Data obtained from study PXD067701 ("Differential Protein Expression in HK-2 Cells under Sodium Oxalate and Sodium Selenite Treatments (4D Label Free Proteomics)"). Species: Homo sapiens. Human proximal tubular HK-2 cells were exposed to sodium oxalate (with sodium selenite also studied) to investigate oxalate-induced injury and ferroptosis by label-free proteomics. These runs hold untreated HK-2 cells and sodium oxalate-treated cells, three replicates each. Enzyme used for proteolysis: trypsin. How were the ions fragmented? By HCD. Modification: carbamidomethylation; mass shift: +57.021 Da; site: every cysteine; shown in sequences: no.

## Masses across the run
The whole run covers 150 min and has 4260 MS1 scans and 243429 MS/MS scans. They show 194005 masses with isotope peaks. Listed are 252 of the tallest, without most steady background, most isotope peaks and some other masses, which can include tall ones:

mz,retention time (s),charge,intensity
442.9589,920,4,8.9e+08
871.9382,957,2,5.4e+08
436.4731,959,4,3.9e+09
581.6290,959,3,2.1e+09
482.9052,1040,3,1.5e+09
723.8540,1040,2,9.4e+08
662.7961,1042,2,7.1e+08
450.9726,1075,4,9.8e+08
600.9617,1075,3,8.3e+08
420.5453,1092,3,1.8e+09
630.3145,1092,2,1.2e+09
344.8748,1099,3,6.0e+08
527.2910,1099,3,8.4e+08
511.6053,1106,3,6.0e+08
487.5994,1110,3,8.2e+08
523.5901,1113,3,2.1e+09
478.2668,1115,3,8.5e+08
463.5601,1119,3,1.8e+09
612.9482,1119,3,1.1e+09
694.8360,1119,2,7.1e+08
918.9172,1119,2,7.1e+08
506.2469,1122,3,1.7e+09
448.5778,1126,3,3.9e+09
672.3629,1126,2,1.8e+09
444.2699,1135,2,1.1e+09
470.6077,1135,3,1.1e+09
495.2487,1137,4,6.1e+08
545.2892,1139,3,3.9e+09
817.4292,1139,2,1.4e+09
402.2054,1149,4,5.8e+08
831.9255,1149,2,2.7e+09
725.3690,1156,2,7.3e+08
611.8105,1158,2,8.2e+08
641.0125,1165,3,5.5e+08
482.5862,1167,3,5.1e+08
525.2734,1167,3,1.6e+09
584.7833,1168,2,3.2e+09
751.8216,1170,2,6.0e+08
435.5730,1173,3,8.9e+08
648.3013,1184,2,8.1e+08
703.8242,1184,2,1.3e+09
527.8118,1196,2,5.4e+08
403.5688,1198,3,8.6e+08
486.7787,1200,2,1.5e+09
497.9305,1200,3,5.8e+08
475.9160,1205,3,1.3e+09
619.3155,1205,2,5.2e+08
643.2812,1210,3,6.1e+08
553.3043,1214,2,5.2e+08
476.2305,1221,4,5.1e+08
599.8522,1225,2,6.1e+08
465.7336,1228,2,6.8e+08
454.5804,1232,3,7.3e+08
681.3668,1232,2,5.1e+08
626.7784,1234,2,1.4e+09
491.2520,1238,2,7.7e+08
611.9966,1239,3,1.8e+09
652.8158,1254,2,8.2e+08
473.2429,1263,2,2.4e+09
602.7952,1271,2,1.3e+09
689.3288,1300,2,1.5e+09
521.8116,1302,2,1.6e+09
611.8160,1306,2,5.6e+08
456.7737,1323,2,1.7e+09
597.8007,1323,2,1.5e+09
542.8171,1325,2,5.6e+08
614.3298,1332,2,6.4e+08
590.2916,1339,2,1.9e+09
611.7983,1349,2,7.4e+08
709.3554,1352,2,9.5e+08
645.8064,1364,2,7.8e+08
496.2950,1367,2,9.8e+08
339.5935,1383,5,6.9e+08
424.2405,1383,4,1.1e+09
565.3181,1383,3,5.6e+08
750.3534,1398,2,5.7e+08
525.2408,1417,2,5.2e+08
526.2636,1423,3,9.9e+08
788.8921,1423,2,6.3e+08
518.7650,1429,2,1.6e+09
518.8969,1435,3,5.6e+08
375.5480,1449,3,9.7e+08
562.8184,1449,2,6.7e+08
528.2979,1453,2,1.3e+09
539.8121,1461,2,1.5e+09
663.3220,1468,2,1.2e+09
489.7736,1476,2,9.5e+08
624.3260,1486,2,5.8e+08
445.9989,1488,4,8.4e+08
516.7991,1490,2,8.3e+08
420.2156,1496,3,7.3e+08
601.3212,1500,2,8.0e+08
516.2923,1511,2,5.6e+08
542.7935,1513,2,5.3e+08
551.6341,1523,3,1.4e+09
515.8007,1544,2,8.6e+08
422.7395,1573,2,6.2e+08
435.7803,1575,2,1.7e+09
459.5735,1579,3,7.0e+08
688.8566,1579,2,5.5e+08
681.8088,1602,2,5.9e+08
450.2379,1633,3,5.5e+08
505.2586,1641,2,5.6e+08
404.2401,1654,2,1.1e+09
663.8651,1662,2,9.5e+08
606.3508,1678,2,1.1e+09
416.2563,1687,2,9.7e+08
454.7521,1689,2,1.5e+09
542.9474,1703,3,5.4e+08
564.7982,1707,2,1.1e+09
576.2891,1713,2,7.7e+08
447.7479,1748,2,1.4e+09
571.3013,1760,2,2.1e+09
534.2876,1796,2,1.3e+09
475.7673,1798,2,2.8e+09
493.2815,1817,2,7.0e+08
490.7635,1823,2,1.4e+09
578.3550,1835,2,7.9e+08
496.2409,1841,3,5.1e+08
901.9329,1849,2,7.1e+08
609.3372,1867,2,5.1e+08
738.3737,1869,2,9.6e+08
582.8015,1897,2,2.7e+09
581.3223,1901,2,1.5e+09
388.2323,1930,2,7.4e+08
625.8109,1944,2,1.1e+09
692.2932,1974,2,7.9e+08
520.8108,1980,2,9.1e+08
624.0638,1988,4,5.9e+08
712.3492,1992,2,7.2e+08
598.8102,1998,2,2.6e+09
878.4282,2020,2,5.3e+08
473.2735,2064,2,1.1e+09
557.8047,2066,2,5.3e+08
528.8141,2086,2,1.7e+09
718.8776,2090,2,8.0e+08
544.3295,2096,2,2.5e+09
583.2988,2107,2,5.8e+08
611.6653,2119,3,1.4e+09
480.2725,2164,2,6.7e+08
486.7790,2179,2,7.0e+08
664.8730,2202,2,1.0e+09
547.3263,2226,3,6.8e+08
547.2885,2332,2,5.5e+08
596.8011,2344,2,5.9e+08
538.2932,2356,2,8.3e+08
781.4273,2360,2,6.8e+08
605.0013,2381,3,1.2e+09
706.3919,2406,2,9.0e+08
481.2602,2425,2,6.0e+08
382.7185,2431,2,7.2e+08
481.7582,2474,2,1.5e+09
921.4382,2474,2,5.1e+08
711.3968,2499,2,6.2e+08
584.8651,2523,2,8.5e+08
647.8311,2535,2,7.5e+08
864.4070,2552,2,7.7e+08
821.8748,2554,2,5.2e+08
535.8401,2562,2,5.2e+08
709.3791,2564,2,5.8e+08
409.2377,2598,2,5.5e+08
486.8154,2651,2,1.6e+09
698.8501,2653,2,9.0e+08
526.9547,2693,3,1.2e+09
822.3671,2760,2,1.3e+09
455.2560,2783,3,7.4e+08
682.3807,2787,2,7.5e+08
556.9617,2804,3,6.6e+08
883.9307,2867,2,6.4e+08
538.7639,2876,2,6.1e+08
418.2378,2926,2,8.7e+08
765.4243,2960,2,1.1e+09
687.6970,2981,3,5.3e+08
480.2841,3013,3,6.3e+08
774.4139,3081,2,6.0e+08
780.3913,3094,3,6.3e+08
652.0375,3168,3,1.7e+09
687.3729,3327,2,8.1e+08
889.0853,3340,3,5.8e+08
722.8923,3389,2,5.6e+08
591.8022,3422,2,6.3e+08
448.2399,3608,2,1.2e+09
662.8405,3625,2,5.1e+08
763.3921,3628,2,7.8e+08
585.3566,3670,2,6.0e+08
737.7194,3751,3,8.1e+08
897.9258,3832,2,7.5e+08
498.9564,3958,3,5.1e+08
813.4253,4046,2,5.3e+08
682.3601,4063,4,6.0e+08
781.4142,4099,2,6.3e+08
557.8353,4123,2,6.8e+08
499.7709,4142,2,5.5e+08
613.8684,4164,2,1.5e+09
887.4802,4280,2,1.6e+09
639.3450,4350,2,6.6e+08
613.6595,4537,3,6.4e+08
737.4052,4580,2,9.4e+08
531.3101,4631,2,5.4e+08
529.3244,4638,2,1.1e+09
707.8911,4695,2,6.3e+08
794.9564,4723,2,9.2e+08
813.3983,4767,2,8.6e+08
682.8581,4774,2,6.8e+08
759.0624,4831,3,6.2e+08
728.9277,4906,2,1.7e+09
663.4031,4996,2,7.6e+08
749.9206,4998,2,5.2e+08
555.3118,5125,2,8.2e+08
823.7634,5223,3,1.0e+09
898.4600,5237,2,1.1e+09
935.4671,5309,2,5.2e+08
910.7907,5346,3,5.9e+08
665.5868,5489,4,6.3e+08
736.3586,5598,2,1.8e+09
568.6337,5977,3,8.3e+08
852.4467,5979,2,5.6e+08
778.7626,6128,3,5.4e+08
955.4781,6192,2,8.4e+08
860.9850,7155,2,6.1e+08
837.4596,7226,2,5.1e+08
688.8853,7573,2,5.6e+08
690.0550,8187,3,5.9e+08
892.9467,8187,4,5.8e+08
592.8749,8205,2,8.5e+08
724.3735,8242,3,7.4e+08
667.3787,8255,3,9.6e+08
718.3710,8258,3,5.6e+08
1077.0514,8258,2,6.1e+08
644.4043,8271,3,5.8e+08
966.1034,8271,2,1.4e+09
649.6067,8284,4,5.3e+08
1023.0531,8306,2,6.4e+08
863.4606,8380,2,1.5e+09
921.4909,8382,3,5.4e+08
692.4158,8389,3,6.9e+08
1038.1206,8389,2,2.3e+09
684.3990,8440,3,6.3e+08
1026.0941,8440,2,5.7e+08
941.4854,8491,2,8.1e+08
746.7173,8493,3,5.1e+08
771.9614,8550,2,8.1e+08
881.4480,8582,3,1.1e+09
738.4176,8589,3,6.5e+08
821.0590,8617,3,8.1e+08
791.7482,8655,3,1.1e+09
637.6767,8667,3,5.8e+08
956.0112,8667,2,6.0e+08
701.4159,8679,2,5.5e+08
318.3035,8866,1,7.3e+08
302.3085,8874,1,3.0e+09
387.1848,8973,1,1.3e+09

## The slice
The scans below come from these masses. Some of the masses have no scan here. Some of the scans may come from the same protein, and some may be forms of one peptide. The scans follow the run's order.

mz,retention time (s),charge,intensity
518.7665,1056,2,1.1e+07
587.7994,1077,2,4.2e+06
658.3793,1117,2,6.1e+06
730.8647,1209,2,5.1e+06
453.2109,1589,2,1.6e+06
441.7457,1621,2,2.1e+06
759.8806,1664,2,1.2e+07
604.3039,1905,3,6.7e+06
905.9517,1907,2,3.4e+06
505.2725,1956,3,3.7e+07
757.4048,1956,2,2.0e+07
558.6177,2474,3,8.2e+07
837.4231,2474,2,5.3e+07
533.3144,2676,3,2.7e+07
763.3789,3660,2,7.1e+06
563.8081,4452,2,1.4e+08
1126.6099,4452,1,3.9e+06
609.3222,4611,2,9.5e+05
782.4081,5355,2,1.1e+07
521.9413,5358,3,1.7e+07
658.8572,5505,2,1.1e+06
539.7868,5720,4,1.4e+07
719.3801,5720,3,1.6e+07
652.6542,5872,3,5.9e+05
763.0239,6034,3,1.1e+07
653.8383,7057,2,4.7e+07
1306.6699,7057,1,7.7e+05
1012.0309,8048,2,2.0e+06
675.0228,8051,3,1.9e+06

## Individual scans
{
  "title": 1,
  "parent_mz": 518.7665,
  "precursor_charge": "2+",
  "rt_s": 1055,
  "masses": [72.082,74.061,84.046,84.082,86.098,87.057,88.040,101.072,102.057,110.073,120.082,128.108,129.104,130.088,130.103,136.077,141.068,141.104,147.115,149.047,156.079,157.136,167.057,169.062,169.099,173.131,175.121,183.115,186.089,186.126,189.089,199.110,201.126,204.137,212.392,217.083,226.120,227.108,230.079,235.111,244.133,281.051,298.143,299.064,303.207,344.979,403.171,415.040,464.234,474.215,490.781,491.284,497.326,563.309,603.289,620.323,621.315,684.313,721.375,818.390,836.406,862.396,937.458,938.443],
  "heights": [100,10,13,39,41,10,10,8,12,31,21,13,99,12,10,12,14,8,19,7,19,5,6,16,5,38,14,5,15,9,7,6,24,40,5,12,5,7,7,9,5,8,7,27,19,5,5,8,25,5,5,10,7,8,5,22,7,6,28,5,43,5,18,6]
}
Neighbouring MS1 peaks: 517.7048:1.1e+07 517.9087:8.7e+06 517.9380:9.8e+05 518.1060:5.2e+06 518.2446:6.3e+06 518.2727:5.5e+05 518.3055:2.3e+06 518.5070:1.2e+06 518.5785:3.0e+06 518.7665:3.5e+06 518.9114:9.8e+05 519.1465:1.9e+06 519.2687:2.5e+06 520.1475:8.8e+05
Peptide call: VTDTGVGMTR [99%]
Protein: Endoplasmin (HSP90B1, P14625)
What each peak is:
m/z 72.082: imm V
m/z 836.406: y8
m/z 173.131: a2
m/z 721.375: y7
m/z 464.234: y4
m/z 201.126: b2
m/z 620.323: y6
m/z 937.458: y9
m/z 175.121: y1
m/z 74.061: imm T
m/z 88.040: imm D
m/z 563.309: y5
m/z 298.143: b3-H2O
m/z 183.115: b2-H2O
m/z 862.396: b9
m/z 818.390: y8-H2O
m/z 474.215: b5
m/z 603.289: y6-NH3

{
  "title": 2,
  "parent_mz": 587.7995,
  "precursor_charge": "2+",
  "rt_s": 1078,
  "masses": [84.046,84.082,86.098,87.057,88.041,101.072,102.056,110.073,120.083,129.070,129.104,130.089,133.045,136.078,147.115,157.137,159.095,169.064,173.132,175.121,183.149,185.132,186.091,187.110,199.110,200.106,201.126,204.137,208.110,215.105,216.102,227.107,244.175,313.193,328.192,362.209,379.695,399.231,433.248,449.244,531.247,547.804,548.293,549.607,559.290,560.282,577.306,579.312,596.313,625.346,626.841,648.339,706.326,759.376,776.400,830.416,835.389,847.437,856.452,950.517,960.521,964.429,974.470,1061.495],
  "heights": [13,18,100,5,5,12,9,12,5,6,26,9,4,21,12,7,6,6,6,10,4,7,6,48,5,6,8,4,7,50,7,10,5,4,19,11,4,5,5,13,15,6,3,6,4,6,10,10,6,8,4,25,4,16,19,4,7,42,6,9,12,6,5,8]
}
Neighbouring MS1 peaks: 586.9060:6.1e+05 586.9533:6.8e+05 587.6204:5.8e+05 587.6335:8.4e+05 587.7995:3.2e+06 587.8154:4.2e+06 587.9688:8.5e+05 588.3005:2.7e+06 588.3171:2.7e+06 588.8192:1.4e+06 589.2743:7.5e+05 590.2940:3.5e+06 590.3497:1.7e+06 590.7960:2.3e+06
Peptide call: ISTNYYASQK [95%]
Protein: Endoplasmin (HSP90B1, P14625)
What each peak is:
m/z 86.098: imm L/I
m/z 129.104: y1-H2O
m/z 136.078: imm Y
m/z 84.082: imm K-NH3
m/z 759.376: y6
m/z 84.046: imm Q-NH3
m/z 101.072: imm Q
m/z 147.115: y1
m/z 362.209: y3
m/z 130.089: y1-NH3
m/z 1061.495: y9
m/z 201.126: b2
m/z 173.132: a2
m/z 596.313: y5
m/z 974.470: y8
m/z 433.248: y4
m/z 87.057: imm N

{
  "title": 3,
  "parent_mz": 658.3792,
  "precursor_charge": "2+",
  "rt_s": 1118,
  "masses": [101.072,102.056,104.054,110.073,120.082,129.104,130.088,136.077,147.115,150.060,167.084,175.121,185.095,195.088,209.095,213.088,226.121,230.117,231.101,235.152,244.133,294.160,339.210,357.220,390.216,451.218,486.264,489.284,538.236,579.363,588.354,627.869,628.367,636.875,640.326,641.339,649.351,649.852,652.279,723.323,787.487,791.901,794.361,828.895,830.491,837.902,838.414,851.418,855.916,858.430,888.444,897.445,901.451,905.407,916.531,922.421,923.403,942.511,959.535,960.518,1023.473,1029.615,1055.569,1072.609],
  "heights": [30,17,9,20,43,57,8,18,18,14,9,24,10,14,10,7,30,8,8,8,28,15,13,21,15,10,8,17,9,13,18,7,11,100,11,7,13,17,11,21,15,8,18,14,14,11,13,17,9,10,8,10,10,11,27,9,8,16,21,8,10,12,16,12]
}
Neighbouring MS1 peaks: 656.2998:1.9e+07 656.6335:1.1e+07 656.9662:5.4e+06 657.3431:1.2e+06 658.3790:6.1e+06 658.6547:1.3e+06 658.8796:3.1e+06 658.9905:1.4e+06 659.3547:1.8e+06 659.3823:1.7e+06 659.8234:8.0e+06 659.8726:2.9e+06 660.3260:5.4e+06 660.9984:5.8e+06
Peptide call: DKIEK(carb)AVVSQR [90%]
Protein: Endoplasmin (HSP90B1, P14625)
What each peak is:
m/z 226.121: b2-H2O
m/z 101.072: imm Q
m/z 244.133: b2
m/z 175.121: y1
m/z 959.535: y8
m/z 357.220: b3
m/z 588.354: y5
m/z 489.284: y4
m/z 649.852: precursor-NH3++
m/z 102.056: imm E
m/z 942.511: y8-NH3
m/z 390.216: y3
m/z 830.491: y7
m/z 339.210: b3-H2O
m/z 1072.609: y9
m/z 640.326: b5-NH3
m/z 486.264: b4

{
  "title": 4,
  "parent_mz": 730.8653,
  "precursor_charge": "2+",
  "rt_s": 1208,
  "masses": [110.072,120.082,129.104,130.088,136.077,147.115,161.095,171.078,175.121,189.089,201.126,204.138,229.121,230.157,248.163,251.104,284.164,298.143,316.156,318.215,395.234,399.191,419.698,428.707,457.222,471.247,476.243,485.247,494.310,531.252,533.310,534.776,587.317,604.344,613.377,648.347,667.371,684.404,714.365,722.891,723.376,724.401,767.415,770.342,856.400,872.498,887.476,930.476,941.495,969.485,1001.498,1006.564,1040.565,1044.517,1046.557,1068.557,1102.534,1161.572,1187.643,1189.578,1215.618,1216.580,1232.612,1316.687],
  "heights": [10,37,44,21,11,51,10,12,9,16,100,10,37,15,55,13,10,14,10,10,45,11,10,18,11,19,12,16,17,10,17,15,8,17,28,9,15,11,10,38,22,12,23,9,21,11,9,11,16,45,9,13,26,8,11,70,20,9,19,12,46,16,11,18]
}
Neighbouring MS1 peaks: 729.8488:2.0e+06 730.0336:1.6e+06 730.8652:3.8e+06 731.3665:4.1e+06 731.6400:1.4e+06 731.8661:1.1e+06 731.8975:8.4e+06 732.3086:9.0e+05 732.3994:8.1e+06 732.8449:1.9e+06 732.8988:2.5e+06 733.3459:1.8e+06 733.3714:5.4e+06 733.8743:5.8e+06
Peptide call: DISTNYYASQK(carb)K [90%]
Protein: Endoplasmin (HSP90B1, P14625)
What each peak is:
m/z 201.126: a2
m/z 147.115: y1
m/z 129.104: y1-H2O
m/z 229.121: b2
m/z 767.415: y6
m/z 130.088: y1-NH3
m/z 604.344: y5
m/z 533.310: y4
m/z 298.143: b3-H2O
m/z 136.077: imm Y
m/z 399.191: b4-H2O
m/z 930.476: y7
m/z 457.222: y7-NH3++
m/z 1232.612: y10
m/z 531.252: b5
m/z 316.156: b3
m/z 318.215: y2
m/z 1044.517: y8
m/z 587.317: y5-NH3

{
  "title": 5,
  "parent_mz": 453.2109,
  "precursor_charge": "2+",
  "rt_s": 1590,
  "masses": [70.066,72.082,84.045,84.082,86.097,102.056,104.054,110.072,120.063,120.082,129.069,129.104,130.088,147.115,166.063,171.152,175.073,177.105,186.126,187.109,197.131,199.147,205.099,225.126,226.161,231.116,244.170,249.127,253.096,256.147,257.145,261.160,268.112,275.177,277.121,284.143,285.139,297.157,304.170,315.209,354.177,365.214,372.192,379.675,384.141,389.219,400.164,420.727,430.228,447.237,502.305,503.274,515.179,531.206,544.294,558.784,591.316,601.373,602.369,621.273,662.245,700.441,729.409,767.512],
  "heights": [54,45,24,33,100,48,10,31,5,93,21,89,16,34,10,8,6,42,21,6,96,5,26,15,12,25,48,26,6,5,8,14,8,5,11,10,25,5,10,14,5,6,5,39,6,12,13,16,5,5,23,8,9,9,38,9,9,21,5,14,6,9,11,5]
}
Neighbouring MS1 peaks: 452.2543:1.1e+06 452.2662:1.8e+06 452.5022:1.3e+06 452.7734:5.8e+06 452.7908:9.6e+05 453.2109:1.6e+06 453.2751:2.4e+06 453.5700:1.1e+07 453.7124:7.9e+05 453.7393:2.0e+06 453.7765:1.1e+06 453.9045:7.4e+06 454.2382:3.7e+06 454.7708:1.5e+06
Peptide call: FHDMMPK [98%]
Protein: Endoplasmin (HSP90B1, P14625)
What each peak is:
m/z 120.082: imm F
m/z 129.104: y1-H2O
m/z 70.066: imm P
m/z 244.170: y2
m/z 379.675: y6++
m/z 147.115: y1
m/z 84.082: imm K-NH3
m/z 110.072: imm H
m/z 285.139: b2
m/z 130.088: y1-NH3
m/z 621.273: y5
m/z 400.164: b3
m/z 104.054: imm M
m/z 515.179: int(HDMM)
m/z 531.206: b4
m/z 257.145: a2
m/z 662.245: b5

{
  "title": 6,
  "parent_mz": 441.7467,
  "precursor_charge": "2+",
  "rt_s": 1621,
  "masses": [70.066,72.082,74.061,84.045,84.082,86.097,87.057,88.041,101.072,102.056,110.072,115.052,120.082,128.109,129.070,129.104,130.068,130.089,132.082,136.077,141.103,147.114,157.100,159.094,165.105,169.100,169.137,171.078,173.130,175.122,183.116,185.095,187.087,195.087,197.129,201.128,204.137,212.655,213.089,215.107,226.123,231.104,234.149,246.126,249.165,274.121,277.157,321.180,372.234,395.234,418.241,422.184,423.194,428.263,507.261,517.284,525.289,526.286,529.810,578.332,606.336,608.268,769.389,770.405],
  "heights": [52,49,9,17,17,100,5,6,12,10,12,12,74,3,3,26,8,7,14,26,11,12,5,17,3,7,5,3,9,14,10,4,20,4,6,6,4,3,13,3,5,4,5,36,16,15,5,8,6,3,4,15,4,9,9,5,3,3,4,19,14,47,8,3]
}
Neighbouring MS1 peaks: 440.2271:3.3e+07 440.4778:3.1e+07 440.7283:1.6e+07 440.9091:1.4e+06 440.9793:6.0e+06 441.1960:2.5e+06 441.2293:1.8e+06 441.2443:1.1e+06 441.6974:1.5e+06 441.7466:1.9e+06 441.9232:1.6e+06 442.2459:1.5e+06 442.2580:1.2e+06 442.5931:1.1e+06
Peptide call: IYVWSSK [95%]
Protein: Endoplasmin (HSP90B1, P14625)
What each peak is:
m/z 86.097: imm L/I
m/z 72.082: imm V
m/z 129.104: y1-H2O
m/z 136.077: imm Y
m/z 84.082: imm K-NH3
m/z 159.094: imm W
m/z 249.165: a2
m/z 606.336: y5
m/z 147.114: y1
m/z 507.261: y4
m/z 321.180: y3
m/z 769.389: y6
m/z 130.089: y1-NH3
m/z 277.157: b2
m/z 234.149: y2

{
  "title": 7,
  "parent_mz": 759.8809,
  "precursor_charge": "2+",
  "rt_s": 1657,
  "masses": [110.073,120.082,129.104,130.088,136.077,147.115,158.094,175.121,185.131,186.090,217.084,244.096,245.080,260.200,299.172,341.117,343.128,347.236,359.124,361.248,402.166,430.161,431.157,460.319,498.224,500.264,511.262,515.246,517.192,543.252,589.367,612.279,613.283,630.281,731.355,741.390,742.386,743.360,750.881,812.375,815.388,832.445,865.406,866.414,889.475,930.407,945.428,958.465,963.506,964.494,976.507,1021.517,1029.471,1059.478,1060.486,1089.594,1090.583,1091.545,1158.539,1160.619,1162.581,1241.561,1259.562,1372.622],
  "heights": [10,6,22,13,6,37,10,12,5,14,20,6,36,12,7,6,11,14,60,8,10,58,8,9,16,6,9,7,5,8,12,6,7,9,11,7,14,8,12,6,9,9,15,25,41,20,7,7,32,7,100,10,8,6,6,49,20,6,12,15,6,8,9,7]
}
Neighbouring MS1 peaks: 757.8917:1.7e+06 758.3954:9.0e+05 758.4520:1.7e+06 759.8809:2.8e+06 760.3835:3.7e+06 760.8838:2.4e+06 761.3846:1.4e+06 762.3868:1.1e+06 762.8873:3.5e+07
Peptide call: DENALSGNEELTVK [99%]
Protein: Endoplasmin (HSP90B1, P14625)
What each peak is:
m/z 976.507: y9
m/z 359.124: b3
m/z 430.161: b4
m/z 1089.594: y10
m/z 889.475: y8
m/z 147.115: y1
m/z 245.080: b2
m/z 129.104: y1-H2O
m/z 217.084: a2
m/z 1160.619: y11
m/z 347.236: y3
m/z 186.090: int(NA)
m/z 130.088: y1-NH3
m/z 589.367: y5
m/z 402.166: a4
m/z 158.094: int(NA-CO)
m/z 460.319: y4
m/z 630.281: b6
m/z 832.445: y7
m/z 543.252: b5
m/z 299.172: int(NAL)
m/z 244.096: int(EN)
m/z 341.117: b3-H2O
m/z 185.131: int(AL)

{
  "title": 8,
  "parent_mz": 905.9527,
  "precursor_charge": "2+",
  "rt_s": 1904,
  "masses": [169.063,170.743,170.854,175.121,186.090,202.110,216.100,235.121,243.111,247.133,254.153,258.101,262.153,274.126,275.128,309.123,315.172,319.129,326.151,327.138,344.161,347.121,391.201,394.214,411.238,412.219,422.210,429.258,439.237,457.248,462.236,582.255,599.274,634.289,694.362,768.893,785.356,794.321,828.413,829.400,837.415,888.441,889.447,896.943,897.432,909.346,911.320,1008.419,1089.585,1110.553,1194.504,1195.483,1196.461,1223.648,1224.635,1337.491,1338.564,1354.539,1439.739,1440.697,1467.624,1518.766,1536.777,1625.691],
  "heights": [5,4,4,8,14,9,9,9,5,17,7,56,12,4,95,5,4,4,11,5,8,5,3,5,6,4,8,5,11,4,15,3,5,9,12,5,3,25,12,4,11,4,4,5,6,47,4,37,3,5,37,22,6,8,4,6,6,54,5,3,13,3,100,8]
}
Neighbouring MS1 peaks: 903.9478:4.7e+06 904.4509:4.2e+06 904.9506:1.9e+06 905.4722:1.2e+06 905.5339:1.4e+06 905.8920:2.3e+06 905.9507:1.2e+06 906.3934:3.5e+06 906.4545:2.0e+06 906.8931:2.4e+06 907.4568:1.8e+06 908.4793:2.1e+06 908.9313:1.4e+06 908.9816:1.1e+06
Peptide call: HHPTDITSLDQYVER [85%]
Protein: Endoplasmin (HSP90B1, P14625)
What each peak is:
m/z 1536.777: y13
m/z 275.128: b2
m/z 247.133: a2
m/z 828.413: y14-H2O++
m/z 694.362: y5
m/z 837.415: y14++
m/z 175.121: y1
m/z 1223.648: y10
m/z 897.432: precursor-NH3++
m/z 896.943: precursor-H2O++
m/z 768.893: y13++
m/z 1439.739: y12
m/z 1110.553: y9
m/z 391.201: int(QYV)
m/z 1518.766: y13-H2O

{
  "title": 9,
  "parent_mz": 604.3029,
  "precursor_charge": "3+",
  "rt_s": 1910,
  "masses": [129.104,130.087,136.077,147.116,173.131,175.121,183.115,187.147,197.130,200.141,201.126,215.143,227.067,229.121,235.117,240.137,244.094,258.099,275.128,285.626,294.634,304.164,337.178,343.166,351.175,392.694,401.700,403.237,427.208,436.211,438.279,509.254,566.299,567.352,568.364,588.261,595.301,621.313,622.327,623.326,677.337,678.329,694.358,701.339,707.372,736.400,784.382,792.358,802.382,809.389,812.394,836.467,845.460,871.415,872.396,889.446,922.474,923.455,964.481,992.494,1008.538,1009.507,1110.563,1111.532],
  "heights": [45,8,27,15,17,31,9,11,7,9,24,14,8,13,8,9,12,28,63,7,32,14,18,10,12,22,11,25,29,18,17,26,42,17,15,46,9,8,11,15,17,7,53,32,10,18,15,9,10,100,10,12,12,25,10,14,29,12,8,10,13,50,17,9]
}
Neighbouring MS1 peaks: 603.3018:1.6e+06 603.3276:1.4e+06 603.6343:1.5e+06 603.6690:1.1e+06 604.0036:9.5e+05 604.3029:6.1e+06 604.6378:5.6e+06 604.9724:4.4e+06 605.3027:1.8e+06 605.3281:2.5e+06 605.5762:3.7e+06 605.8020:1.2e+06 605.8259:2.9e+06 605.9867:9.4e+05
Same neutral mass as scan 8, in a different charge state and at about the same time. Recurring here: that scan's b2, y1, y5 and y9.
Peptide call: HHPTDITSLDQYVER [99%]
Protein: Endoplasmin (HSP90B1, P14625)
What each peak is:
m/z 809.389: y6
m/z 275.128: b2
m/z 694.358: y5
m/z 1009.507: y8
m/z 588.261: b5
m/z 566.299: y4
m/z 294.634: b5++
m/z 701.339: b6
m/z 175.121: y1
m/z 922.474: y7
m/z 136.077: imm Y
m/z 871.415: b8-H2O
m/z 403.237: y3
m/z 201.126: int(SL)
m/z 392.694: b7-H2O++
m/z 436.211: b8-H2O++
m/z 677.337: y5-NH3
m/z 1110.563: y9
m/z 173.131: int(SL-CO)
m/z 784.382: b7-H2O
m/z 215.143: int(IT)
m/z 304.164: y2
m/z 229.121: int(DI)
m/z 244.094: int(DQ)
m/z 351.175: b6++
m/z 187.147: int(IT-CO)
m/z 401.700: b7++
m/z 183.115: int(SL-H2O)
m/z 792.358: y6-NH3
m/z 197.130: int(IT-H2O)
m/z 285.626: b5-H2O++

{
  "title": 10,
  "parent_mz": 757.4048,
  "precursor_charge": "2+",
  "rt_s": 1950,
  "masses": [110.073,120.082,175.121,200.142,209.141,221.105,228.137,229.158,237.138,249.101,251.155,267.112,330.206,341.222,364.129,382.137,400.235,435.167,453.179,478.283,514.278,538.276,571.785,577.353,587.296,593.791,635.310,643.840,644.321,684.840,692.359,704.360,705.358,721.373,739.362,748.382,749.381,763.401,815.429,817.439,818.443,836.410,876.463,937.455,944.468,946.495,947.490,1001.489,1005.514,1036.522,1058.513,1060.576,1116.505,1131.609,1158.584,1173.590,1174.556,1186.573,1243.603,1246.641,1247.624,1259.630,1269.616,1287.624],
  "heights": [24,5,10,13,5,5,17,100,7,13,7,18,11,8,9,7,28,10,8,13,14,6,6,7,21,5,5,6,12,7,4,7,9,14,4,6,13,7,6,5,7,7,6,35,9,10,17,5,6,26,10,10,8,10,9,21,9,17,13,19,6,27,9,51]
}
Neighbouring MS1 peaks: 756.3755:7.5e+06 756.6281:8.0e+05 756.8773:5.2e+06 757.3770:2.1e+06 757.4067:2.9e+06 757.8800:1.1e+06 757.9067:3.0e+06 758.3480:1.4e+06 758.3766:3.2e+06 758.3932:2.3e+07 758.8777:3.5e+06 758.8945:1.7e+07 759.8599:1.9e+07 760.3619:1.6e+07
Relative to scan 1, the neutral mass is about 477.28 Da heavier. The peaks in common include scan 1's y1, y7, y8 and y9.
Peptide call: NLLHVTDTGVGMTR [99%]
Protein: Endoplasmin (HSP90B1, P14625)
What each peak is:
m/z 937.455: y9
m/z 1036.522: y10
m/z 110.073: imm H
m/z 587.296: y11++
m/z 1173.590: y11
m/z 228.137: b2
m/z 721.373: y7
m/z 200.142: a2
m/z 478.283: b4
m/z 175.121: y1
m/z 341.222: b3
m/z 836.410: y8
m/z 577.353: b5
m/z 643.840: y12++
m/z 876.463: b8-H2O

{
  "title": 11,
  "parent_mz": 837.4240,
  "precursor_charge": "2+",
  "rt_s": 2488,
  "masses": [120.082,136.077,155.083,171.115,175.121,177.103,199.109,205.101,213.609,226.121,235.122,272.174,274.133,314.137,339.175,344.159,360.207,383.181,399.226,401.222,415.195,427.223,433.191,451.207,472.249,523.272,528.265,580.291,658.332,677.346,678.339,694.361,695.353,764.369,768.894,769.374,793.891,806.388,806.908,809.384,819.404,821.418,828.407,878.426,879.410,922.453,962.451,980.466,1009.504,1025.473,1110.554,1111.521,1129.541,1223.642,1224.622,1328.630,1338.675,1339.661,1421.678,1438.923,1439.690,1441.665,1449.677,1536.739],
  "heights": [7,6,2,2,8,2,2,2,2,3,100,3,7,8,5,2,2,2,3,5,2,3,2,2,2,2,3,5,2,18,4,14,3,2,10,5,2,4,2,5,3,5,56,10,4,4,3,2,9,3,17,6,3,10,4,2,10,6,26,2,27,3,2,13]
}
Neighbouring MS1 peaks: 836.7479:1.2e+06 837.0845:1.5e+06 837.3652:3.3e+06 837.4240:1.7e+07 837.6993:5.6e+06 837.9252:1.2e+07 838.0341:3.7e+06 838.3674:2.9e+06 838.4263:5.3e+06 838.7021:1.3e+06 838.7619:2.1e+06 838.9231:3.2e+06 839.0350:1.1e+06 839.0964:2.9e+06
Compared with scan 9, this peptide measures about 137.05 Da lighter. Shared peaks include that scan's y1, y5, y6, y8 and y9. Shifted by that mass: scan 9's b5 to 451.207 (b4 here).
Peptide call: HPTDITSLDQYVER [99%]
Protein: Endoplasmin (HSP90B1, P14625)
What each peak is:
m/z 235.122: b2
m/z 828.407: precursor-H2O++
m/z 1439.690: y12
m/z 1421.678: y12-H2O
m/z 677.346: y5-NH3
m/z 1110.554: y9
m/z 694.361: y5
m/z 1536.739: y13
m/z 768.894: y13++
m/z 1338.675: y11
m/z 1223.642: y10
m/z 1009.504: y8
m/z 175.121: y1
m/z 314.137: int(PTD)
m/z 136.077: imm Y
m/z 809.384: y6
m/z 922.453: y7
m/z 962.451: b9-H2O
m/z 427.223: int(PTDI)
m/z 433.191: b4-H2O
m/z 171.115: int(PT-CO)
m/z 199.109: int(PT)
m/z 980.466: b9
m/z 451.207: b4

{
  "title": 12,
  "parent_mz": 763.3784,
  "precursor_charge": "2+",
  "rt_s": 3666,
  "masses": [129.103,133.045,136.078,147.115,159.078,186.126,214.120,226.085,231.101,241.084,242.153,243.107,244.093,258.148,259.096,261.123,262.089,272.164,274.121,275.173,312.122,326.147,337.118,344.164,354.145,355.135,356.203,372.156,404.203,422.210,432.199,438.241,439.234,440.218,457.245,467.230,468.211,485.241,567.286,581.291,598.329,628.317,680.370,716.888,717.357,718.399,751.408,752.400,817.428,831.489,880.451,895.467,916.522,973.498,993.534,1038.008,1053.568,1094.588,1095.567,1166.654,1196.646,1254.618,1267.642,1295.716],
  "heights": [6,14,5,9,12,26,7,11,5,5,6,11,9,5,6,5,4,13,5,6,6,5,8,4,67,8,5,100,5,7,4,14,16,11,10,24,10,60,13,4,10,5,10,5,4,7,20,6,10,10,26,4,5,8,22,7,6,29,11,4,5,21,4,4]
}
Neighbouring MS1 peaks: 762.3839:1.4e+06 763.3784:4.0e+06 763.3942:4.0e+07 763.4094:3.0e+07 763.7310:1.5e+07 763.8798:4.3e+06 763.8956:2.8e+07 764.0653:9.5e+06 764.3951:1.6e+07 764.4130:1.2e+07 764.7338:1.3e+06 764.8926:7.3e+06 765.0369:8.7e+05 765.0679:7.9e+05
Peptide call: EEASDYLELDTIK [90%]
Protein: Endoplasmin (HSP90B1, P14625)
What each peak is:
m/z 831.489: y7
m/z 147.115: y1
m/z 718.399: y6
m/z 259.096: b2
m/z 129.103: y1-H2O
m/z 312.122: b3-H2O
m/z 231.101: a2
m/z 136.078: imm Y
m/z 241.084: b2-H2O
m/z 1267.642: y11

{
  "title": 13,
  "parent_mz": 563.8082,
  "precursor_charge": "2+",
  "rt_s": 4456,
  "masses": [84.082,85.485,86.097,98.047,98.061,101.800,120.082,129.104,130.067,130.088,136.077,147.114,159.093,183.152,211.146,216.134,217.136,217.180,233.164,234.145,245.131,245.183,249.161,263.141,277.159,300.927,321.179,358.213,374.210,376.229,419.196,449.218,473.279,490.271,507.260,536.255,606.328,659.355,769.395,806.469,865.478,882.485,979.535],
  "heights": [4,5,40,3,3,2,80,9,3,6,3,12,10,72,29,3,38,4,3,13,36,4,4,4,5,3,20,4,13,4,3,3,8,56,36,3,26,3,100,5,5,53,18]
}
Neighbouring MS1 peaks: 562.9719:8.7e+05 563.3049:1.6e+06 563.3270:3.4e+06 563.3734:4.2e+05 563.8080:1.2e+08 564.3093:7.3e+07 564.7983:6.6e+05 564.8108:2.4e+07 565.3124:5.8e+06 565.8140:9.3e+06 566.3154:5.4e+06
Relative to scan 6, this peptide measures about 244.12 Da heavier. The peaks in common include scan 6's y1, y2, y3, y4, y5 and y6.
Peptide call: FPIYVWSSK [99%]
Protein: Endoplasmin (HSP90B1, P14625)
What each peak is:
m/z 769.395: y6
m/z 120.082: imm F
m/z 183.152: int(PI-CO)
m/z 490.271: y8++
m/z 882.485: y7
m/z 86.097: imm L/I
m/z 217.136: a2
m/z 245.131: b2
m/z 507.260: y4
m/z 211.146: int(PI)
m/z 606.328: y5
m/z 321.179: y3
m/z 979.535: y8
m/z 234.145: y2
m/z 374.210: int(PIY)
m/z 147.114: y1
m/z 159.093: imm W
m/z 129.104: y1-H2O
m/z 473.279: int(PIYV)
m/z 130.088: y1-NH3
m/z 277.159: int(IY)
m/z 358.213: b3
m/z 249.161: int(IY-CO)
m/z 84.082: imm K-NH3
m/z 263.141: int(YV)
m/z 376.229: int(IYV)
m/z 536.255: int(YVWS)
m/z 136.077: imm Y
m/z 216.134: y2-H2O

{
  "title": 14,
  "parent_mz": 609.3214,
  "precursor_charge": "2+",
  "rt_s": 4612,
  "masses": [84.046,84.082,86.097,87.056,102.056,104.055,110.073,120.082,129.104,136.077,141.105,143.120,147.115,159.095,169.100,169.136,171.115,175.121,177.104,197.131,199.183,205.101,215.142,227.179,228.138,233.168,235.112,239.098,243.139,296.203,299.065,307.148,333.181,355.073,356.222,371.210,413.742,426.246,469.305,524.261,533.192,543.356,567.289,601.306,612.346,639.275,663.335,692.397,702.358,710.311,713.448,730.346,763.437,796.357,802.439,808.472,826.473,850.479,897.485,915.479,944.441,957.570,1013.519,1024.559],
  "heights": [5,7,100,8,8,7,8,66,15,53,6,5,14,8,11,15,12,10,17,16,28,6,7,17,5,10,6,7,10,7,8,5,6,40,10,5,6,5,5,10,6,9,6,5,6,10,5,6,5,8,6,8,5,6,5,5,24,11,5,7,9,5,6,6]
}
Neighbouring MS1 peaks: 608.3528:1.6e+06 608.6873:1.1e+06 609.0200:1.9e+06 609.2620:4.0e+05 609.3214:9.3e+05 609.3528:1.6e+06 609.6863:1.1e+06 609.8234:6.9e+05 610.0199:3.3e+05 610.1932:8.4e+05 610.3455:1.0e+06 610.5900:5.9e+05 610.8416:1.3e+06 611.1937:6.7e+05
Peptide call: GFYSAFLVADK [75%]
Protein: Endoplasmin (HSP90B1, P14625), if the peptide is right
What each peak is:
m/z 86.097: imm L/I
m/z 120.082: imm F
m/z 136.077: imm Y
m/z 177.104: a2
m/z 129.104: y1-H2O
m/z 147.115: y1
m/z 850.479: y8
m/z 84.082: imm K-NH3
m/z 1013.519: y9
m/z 692.397: y6
m/z 333.181: y3
m/z 205.101: b2
m/z 763.437: y7

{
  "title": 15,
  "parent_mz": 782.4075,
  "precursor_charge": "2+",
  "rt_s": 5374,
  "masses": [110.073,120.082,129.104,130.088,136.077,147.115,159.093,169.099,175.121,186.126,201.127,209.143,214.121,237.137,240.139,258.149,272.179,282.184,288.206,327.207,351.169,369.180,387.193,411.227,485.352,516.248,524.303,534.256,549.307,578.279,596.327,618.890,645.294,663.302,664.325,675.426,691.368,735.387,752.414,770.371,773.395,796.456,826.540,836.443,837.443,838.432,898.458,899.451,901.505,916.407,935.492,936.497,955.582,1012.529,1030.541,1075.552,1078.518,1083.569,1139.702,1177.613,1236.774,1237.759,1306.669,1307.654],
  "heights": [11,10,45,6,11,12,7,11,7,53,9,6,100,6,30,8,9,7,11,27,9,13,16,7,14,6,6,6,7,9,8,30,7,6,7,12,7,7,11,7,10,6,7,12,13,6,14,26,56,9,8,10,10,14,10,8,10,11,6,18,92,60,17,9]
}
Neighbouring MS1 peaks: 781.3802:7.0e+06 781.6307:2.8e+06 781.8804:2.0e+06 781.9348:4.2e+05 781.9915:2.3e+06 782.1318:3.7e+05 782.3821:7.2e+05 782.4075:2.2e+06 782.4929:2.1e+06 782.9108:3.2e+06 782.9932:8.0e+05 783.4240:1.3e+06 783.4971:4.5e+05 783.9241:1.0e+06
Peptide call: EKEFEPLLNWMK [99%]
Protein: Endoplasmin (HSP90B1, P14625)
What each peak is:
m/z 901.505: y7
m/z 129.104: y1-H2O
m/z 240.139: b2-H2O
m/z 1177.613: y9
m/z 1306.669: y10
m/z 387.193: b3
m/z 1012.529: y8-H2O
m/z 369.180: b3-H2O
m/z 147.115: y1
m/z 1030.541: y8
m/z 773.395: precursor-H2O++
m/z 120.082: imm F
m/z 578.279: y4
m/z 258.149: b2
m/z 159.093: imm W
m/z 691.368: y5
m/z 645.294: b5-H2O
m/z 130.088: y1-NH3
m/z 663.302: b5
m/z 516.248: b4-H2O
m/z 534.256: b4

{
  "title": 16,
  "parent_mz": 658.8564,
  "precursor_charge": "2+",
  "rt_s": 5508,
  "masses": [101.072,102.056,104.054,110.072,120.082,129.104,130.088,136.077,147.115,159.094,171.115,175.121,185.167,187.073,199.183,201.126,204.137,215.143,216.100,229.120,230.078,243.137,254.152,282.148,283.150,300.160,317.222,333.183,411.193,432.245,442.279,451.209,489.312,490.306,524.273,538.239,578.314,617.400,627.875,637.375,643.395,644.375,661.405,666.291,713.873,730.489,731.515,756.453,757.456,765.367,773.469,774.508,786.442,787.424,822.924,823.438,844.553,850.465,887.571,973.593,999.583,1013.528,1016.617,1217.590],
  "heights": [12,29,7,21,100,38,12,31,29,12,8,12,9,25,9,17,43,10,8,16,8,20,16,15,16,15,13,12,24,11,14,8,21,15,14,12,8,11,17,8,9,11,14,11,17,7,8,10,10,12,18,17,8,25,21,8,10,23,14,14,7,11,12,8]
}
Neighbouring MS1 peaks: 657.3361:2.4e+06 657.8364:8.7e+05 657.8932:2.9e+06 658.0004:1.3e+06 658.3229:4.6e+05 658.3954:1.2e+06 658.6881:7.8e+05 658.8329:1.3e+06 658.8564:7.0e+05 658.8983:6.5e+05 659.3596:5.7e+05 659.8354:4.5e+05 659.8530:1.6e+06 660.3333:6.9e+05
Peptide call: VGFYSAFLVADK [75%]
Protein: Endoplasmin (HSP90B1, P14625), if the peptide is right
What each peak is:
m/z 120.082: imm F
m/z 129.104: a2
m/z 136.077: imm Y
m/z 147.115: y1
m/z 850.465: y8
m/z 130.088: y1-NH3
m/z 333.183: y3
m/z 1013.528: y9
m/z 432.245: y4

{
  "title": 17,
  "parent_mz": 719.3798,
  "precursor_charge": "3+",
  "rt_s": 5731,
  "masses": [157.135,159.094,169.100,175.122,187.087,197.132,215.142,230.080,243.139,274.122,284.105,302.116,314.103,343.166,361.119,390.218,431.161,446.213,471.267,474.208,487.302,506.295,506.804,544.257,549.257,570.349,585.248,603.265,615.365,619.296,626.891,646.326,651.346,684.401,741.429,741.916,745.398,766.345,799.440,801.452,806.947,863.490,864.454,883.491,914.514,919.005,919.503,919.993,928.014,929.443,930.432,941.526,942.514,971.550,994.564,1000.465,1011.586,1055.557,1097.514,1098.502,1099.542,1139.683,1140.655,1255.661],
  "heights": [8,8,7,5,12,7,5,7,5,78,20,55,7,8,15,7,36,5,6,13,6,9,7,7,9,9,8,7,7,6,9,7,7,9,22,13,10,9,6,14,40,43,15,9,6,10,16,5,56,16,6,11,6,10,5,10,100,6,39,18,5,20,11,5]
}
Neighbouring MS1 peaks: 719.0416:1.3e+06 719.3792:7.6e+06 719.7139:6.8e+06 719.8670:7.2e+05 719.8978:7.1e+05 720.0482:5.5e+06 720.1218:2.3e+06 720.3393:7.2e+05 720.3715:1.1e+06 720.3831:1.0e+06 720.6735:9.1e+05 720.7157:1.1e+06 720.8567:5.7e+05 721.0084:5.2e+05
Peptide call: DWELMNDIKPIWQRPSK [99%]
Protein: Endoplasmin (HSP90B1, P14625)
What each peak is:
m/z 1011.586: y8
m/z 274.122: a2
m/z 928.014: y15++
m/z 302.116: b2
m/z 863.490: y14++
m/z 806.947: y13++
m/z 431.161: b3
m/z 741.429: y12++
m/z 284.105: b2-H2O
m/z 1139.683: y9
m/z 919.503: y15-NH3++
m/z 801.452: y6
m/z 474.208: int(LMND)
m/z 919.005: y15-H2O++
m/z 506.295: y8++
m/z 684.401: y11++
m/z 570.349: y9++
m/z 626.891: y10++
m/z 343.166: int(NDI)
m/z 159.094: imm W
m/z 615.365: y5
m/z 230.080: int(ND)
m/z 544.257: b4
m/z 487.302: y4
m/z 215.142: int(EL-CO)
m/z 994.564: y8-NH3
m/z 243.139: int(EL)

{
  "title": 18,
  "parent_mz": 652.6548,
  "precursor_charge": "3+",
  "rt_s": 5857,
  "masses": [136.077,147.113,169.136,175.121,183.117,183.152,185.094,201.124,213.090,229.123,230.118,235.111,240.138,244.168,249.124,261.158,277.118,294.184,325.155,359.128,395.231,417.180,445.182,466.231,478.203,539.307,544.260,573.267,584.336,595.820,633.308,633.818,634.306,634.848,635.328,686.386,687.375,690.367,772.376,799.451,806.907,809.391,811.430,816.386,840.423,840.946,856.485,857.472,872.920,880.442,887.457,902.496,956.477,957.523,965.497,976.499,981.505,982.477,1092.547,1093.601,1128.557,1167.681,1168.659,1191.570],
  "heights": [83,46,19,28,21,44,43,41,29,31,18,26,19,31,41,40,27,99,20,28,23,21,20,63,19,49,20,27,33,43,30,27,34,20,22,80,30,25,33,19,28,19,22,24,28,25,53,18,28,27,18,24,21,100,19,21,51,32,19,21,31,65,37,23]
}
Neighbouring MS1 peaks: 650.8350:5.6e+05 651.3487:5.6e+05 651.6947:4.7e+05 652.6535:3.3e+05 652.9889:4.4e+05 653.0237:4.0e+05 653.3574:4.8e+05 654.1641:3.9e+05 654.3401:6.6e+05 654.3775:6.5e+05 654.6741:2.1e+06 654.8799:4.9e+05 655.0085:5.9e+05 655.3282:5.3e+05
Peptide call: DPMAYIHFTAEGEVTFK [99%]
Protein: Endoplasmin (HSP90B1, P14625)
What each peak is:
m/z 294.184: y2
m/z 136.077: imm Y
m/z 981.505: y9
m/z 147.113: y1
m/z 185.094: a2
m/z 1128.557: y10
m/z 633.308: y11++
m/z 213.090: b2
m/z 806.907: y14++
m/z 880.442: y8
m/z 395.231: y3
m/z 809.391: y7

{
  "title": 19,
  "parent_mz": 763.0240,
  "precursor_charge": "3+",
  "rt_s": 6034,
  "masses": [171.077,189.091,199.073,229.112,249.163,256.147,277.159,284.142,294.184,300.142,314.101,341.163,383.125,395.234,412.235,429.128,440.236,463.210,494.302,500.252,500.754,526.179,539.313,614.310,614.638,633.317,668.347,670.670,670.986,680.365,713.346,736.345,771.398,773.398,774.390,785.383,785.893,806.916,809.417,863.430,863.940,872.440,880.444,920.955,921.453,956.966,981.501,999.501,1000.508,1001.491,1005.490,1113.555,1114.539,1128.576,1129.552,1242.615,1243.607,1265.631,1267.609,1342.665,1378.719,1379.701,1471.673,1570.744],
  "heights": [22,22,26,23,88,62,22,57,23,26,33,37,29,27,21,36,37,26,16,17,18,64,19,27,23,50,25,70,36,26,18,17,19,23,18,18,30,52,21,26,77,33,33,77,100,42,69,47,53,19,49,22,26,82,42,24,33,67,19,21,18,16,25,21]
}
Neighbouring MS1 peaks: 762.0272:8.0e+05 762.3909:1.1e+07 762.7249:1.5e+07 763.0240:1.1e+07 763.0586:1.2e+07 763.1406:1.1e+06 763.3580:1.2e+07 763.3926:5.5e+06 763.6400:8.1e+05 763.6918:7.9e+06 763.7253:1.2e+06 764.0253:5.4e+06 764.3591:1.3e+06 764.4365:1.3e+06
Compared with scan 18, the neutral mass is about 331.11 Da heavier. Shared peaks include scan 18's y2, y3, y8, y9, y10, y11++ and y14++.
Peptide call: ESDDPMAYIHFTAEGEVTFK [99%]
Protein: Endoplasmin (HSP90B1, P14625)
What each peak is:
m/z 921.453: y16++ isotope
m/z 1128.576: y10
m/z 920.955: y16++
m/z 981.501: y9
m/z 1265.631: y11
m/z 526.179: b5-H2O
m/z 806.916: y14++
m/z 633.317: y11++
m/z 429.128: b4-H2O
m/z 880.444: y8
m/z 314.101: b3-H2O
m/z 872.440: y15++
m/z 395.234: y3
m/z 199.073: b2-H2O
m/z 463.210: int(PMAY)
m/z 300.142: int(PMA)
m/z 863.430: y8-NH3
m/z 680.365: y6
m/z 294.184: y2
m/z 277.159: y2-NH3
m/z 189.091: a2
m/z 809.417: y7
m/z 771.398: y13++
m/z 1378.719: y12
m/z 494.302: y4

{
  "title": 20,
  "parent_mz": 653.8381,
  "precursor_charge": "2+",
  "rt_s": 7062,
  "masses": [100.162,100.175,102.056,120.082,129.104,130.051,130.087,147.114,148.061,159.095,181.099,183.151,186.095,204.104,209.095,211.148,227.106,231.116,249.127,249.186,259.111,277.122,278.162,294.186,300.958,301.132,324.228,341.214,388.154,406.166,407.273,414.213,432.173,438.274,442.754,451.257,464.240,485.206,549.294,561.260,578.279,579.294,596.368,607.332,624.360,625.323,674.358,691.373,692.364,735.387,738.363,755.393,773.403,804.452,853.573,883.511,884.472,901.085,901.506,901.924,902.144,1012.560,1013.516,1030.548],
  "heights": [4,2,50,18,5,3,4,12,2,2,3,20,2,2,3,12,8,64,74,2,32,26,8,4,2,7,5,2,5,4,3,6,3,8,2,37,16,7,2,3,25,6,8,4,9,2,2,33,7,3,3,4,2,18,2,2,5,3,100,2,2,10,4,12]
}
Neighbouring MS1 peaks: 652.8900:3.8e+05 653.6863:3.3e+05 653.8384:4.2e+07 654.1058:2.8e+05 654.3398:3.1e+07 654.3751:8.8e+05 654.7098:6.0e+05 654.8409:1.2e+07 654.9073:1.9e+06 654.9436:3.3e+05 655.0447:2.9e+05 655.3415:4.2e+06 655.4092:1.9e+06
Relative to scan 15, this peptide measures about 257.14 Da lighter. Recurring here: scan 15's y1, y4, y5, y7 and y8. Shifted by that mass: scan 15's b4 to 277.122 (b2 here), b5 to 406.166 (b3 here).
Peptide call: EFEPLLNWMK [99%]
Protein: Endoplasmin (HSP90B1, P14625)
What each peak is:
m/z 901.506: y7
m/z 249.127: a2
m/z 102.056: a1
m/z 451.257: y7++
m/z 691.373: y5
m/z 259.111: b2-H2O
m/z 277.122: b2
m/z 578.279: y4
m/z 183.151: int(PL-CO)
m/z 120.082: imm F
m/z 804.452: y6
m/z 464.240: y3
m/z 1030.548: y8
m/z 147.114: y1
m/z 211.148: int(PL)
m/z 624.360: int(PLLNW)
m/z 438.274: int(PLLN)
m/z 227.106: int(EP)
m/z 301.132: int(NW)
m/z 485.206: b4-H2O
m/z 884.472: y7-NH3
m/z 388.154: b3-H2O
m/z 129.104: y1-H2O
m/z 1013.516: y8-NH3
m/z 406.166: b3
m/z 130.087: y1-NH3
m/z 561.260: y4-NH3
m/z 209.095: int(EP-H2O)
m/z 432.173: int(NWM)
m/z 159.095: imm W

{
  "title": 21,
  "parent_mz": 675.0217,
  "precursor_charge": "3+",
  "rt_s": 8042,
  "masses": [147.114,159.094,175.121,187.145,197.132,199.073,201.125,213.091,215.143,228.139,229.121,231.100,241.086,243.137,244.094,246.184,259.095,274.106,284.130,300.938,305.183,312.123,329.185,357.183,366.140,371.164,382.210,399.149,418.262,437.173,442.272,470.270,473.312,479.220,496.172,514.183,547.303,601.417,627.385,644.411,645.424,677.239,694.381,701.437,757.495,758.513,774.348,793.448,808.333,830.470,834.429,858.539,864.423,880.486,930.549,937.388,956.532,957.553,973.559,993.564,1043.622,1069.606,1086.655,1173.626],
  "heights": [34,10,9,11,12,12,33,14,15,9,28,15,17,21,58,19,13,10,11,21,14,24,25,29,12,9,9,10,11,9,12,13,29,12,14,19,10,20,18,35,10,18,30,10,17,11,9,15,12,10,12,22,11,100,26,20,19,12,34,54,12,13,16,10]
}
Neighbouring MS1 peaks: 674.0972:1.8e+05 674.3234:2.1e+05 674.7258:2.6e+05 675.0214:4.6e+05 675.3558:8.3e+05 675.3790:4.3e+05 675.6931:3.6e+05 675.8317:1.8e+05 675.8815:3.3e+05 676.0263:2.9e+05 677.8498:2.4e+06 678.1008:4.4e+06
Peptide call: EEASDYLELDTIK(carb)NLVK [90%]
Protein: Endoplasmin (HSP90B1, P14625)
What each peak is:
m/z 644.411: y5
m/z 973.559: y8
m/z 147.114: y1
m/z 473.312: y4
m/z 312.123: b3-H2O
m/z 858.539: y7
m/z 937.388: b8
m/z 514.183: b5-H2O
m/z 246.184: y2
m/z 956.532: y8-NH3
m/z 627.385: y5-NH3
m/z 677.239: b6-H2O
m/z 241.086: b2-H2O
m/z 757.495: y6
m/z 1086.655: y9
m/z 231.100: a2
m/z 259.095: b2
m/z 1069.606: y9-NH3
m/z 808.333: b7
m/z 399.149: b4-H2O
m/z 274.106: int(ASD)

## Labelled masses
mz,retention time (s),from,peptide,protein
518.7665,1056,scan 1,VTDTGVGMTR,HSP90B1
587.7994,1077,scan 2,ISTNYYASQK,HSP90B1
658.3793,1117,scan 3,DKIEK(carb)AVVSQR,HSP90B1
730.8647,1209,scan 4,DISTNYYASQK(carb)K,HSP90B1
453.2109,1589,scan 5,FHDMMPK,HSP90B1
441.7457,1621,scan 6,IYVWSSK,HSP90B1
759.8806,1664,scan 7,DENALSGNEELTVK,HSP90B1
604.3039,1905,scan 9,HHPTDITSLDQYVER,HSP90B1
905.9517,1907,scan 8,HHPTDITSLDQYVER,HSP90B1
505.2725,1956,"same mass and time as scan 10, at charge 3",NLLHVTDTGVGMTR,HSP90B1
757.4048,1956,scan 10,NLLHVTDTGVGMTR,HSP90B1
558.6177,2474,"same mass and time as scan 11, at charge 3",HPTDITSLDQYVER,HSP90B1
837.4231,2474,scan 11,HPTDITSLDQYVER,HSP90B1
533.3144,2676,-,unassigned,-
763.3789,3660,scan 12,EEASDYLELDTIK,HSP90B1
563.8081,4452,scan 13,FPIYVWSSK,HSP90B1
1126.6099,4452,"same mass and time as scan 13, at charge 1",FPIYVWSSK,HSP90B1
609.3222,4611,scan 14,GFYSAFLVADK (uncertain),"HSP90B1, if the peptide is right"
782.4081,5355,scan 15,EKEFEPLLNWMK,HSP90B1
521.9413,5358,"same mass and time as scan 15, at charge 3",EKEFEPLLNWMK,HSP90B1
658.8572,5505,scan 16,VGFYSAFLVADK (uncertain),"HSP90B1, if the peptide is right"
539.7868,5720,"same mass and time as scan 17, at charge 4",DWELMNDIKPIWQRPSK,HSP90B1
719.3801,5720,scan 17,DWELMNDIKPIWQRPSK,HSP90B1
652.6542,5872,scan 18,DPMAYIHFTAEGEVTFK,HSP90B1
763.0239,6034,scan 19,ESDDPMAYIHFTAEGEVTFK,HSP90B1
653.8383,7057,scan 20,EFEPLLNWMK,HSP90B1
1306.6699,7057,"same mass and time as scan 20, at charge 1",EFEPLLNWMK,HSP90B1
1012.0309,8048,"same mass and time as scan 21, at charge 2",EEASDYLELDTIK(carb)NLVK,HSP90B1
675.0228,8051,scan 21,EEASDYLELDTIK(carb)NLVK,HSP90B1

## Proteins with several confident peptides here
- Scans 1, 2, 3, 4, 5, 6, 7, 8, 9, 10, 11, 12, 13, 15, 17, 18, 19, 20 and 21: 18 peptides of Endoplasmin (HSP90B1, P14625). These scans cover residues 122-135, 143-156, 253-269, 277-285, 332-348, 365-384, 422-428, 516-530, 612-623, 629-639 and 672-683 of its 803 residues. Scans 14 and 16 may belong here too.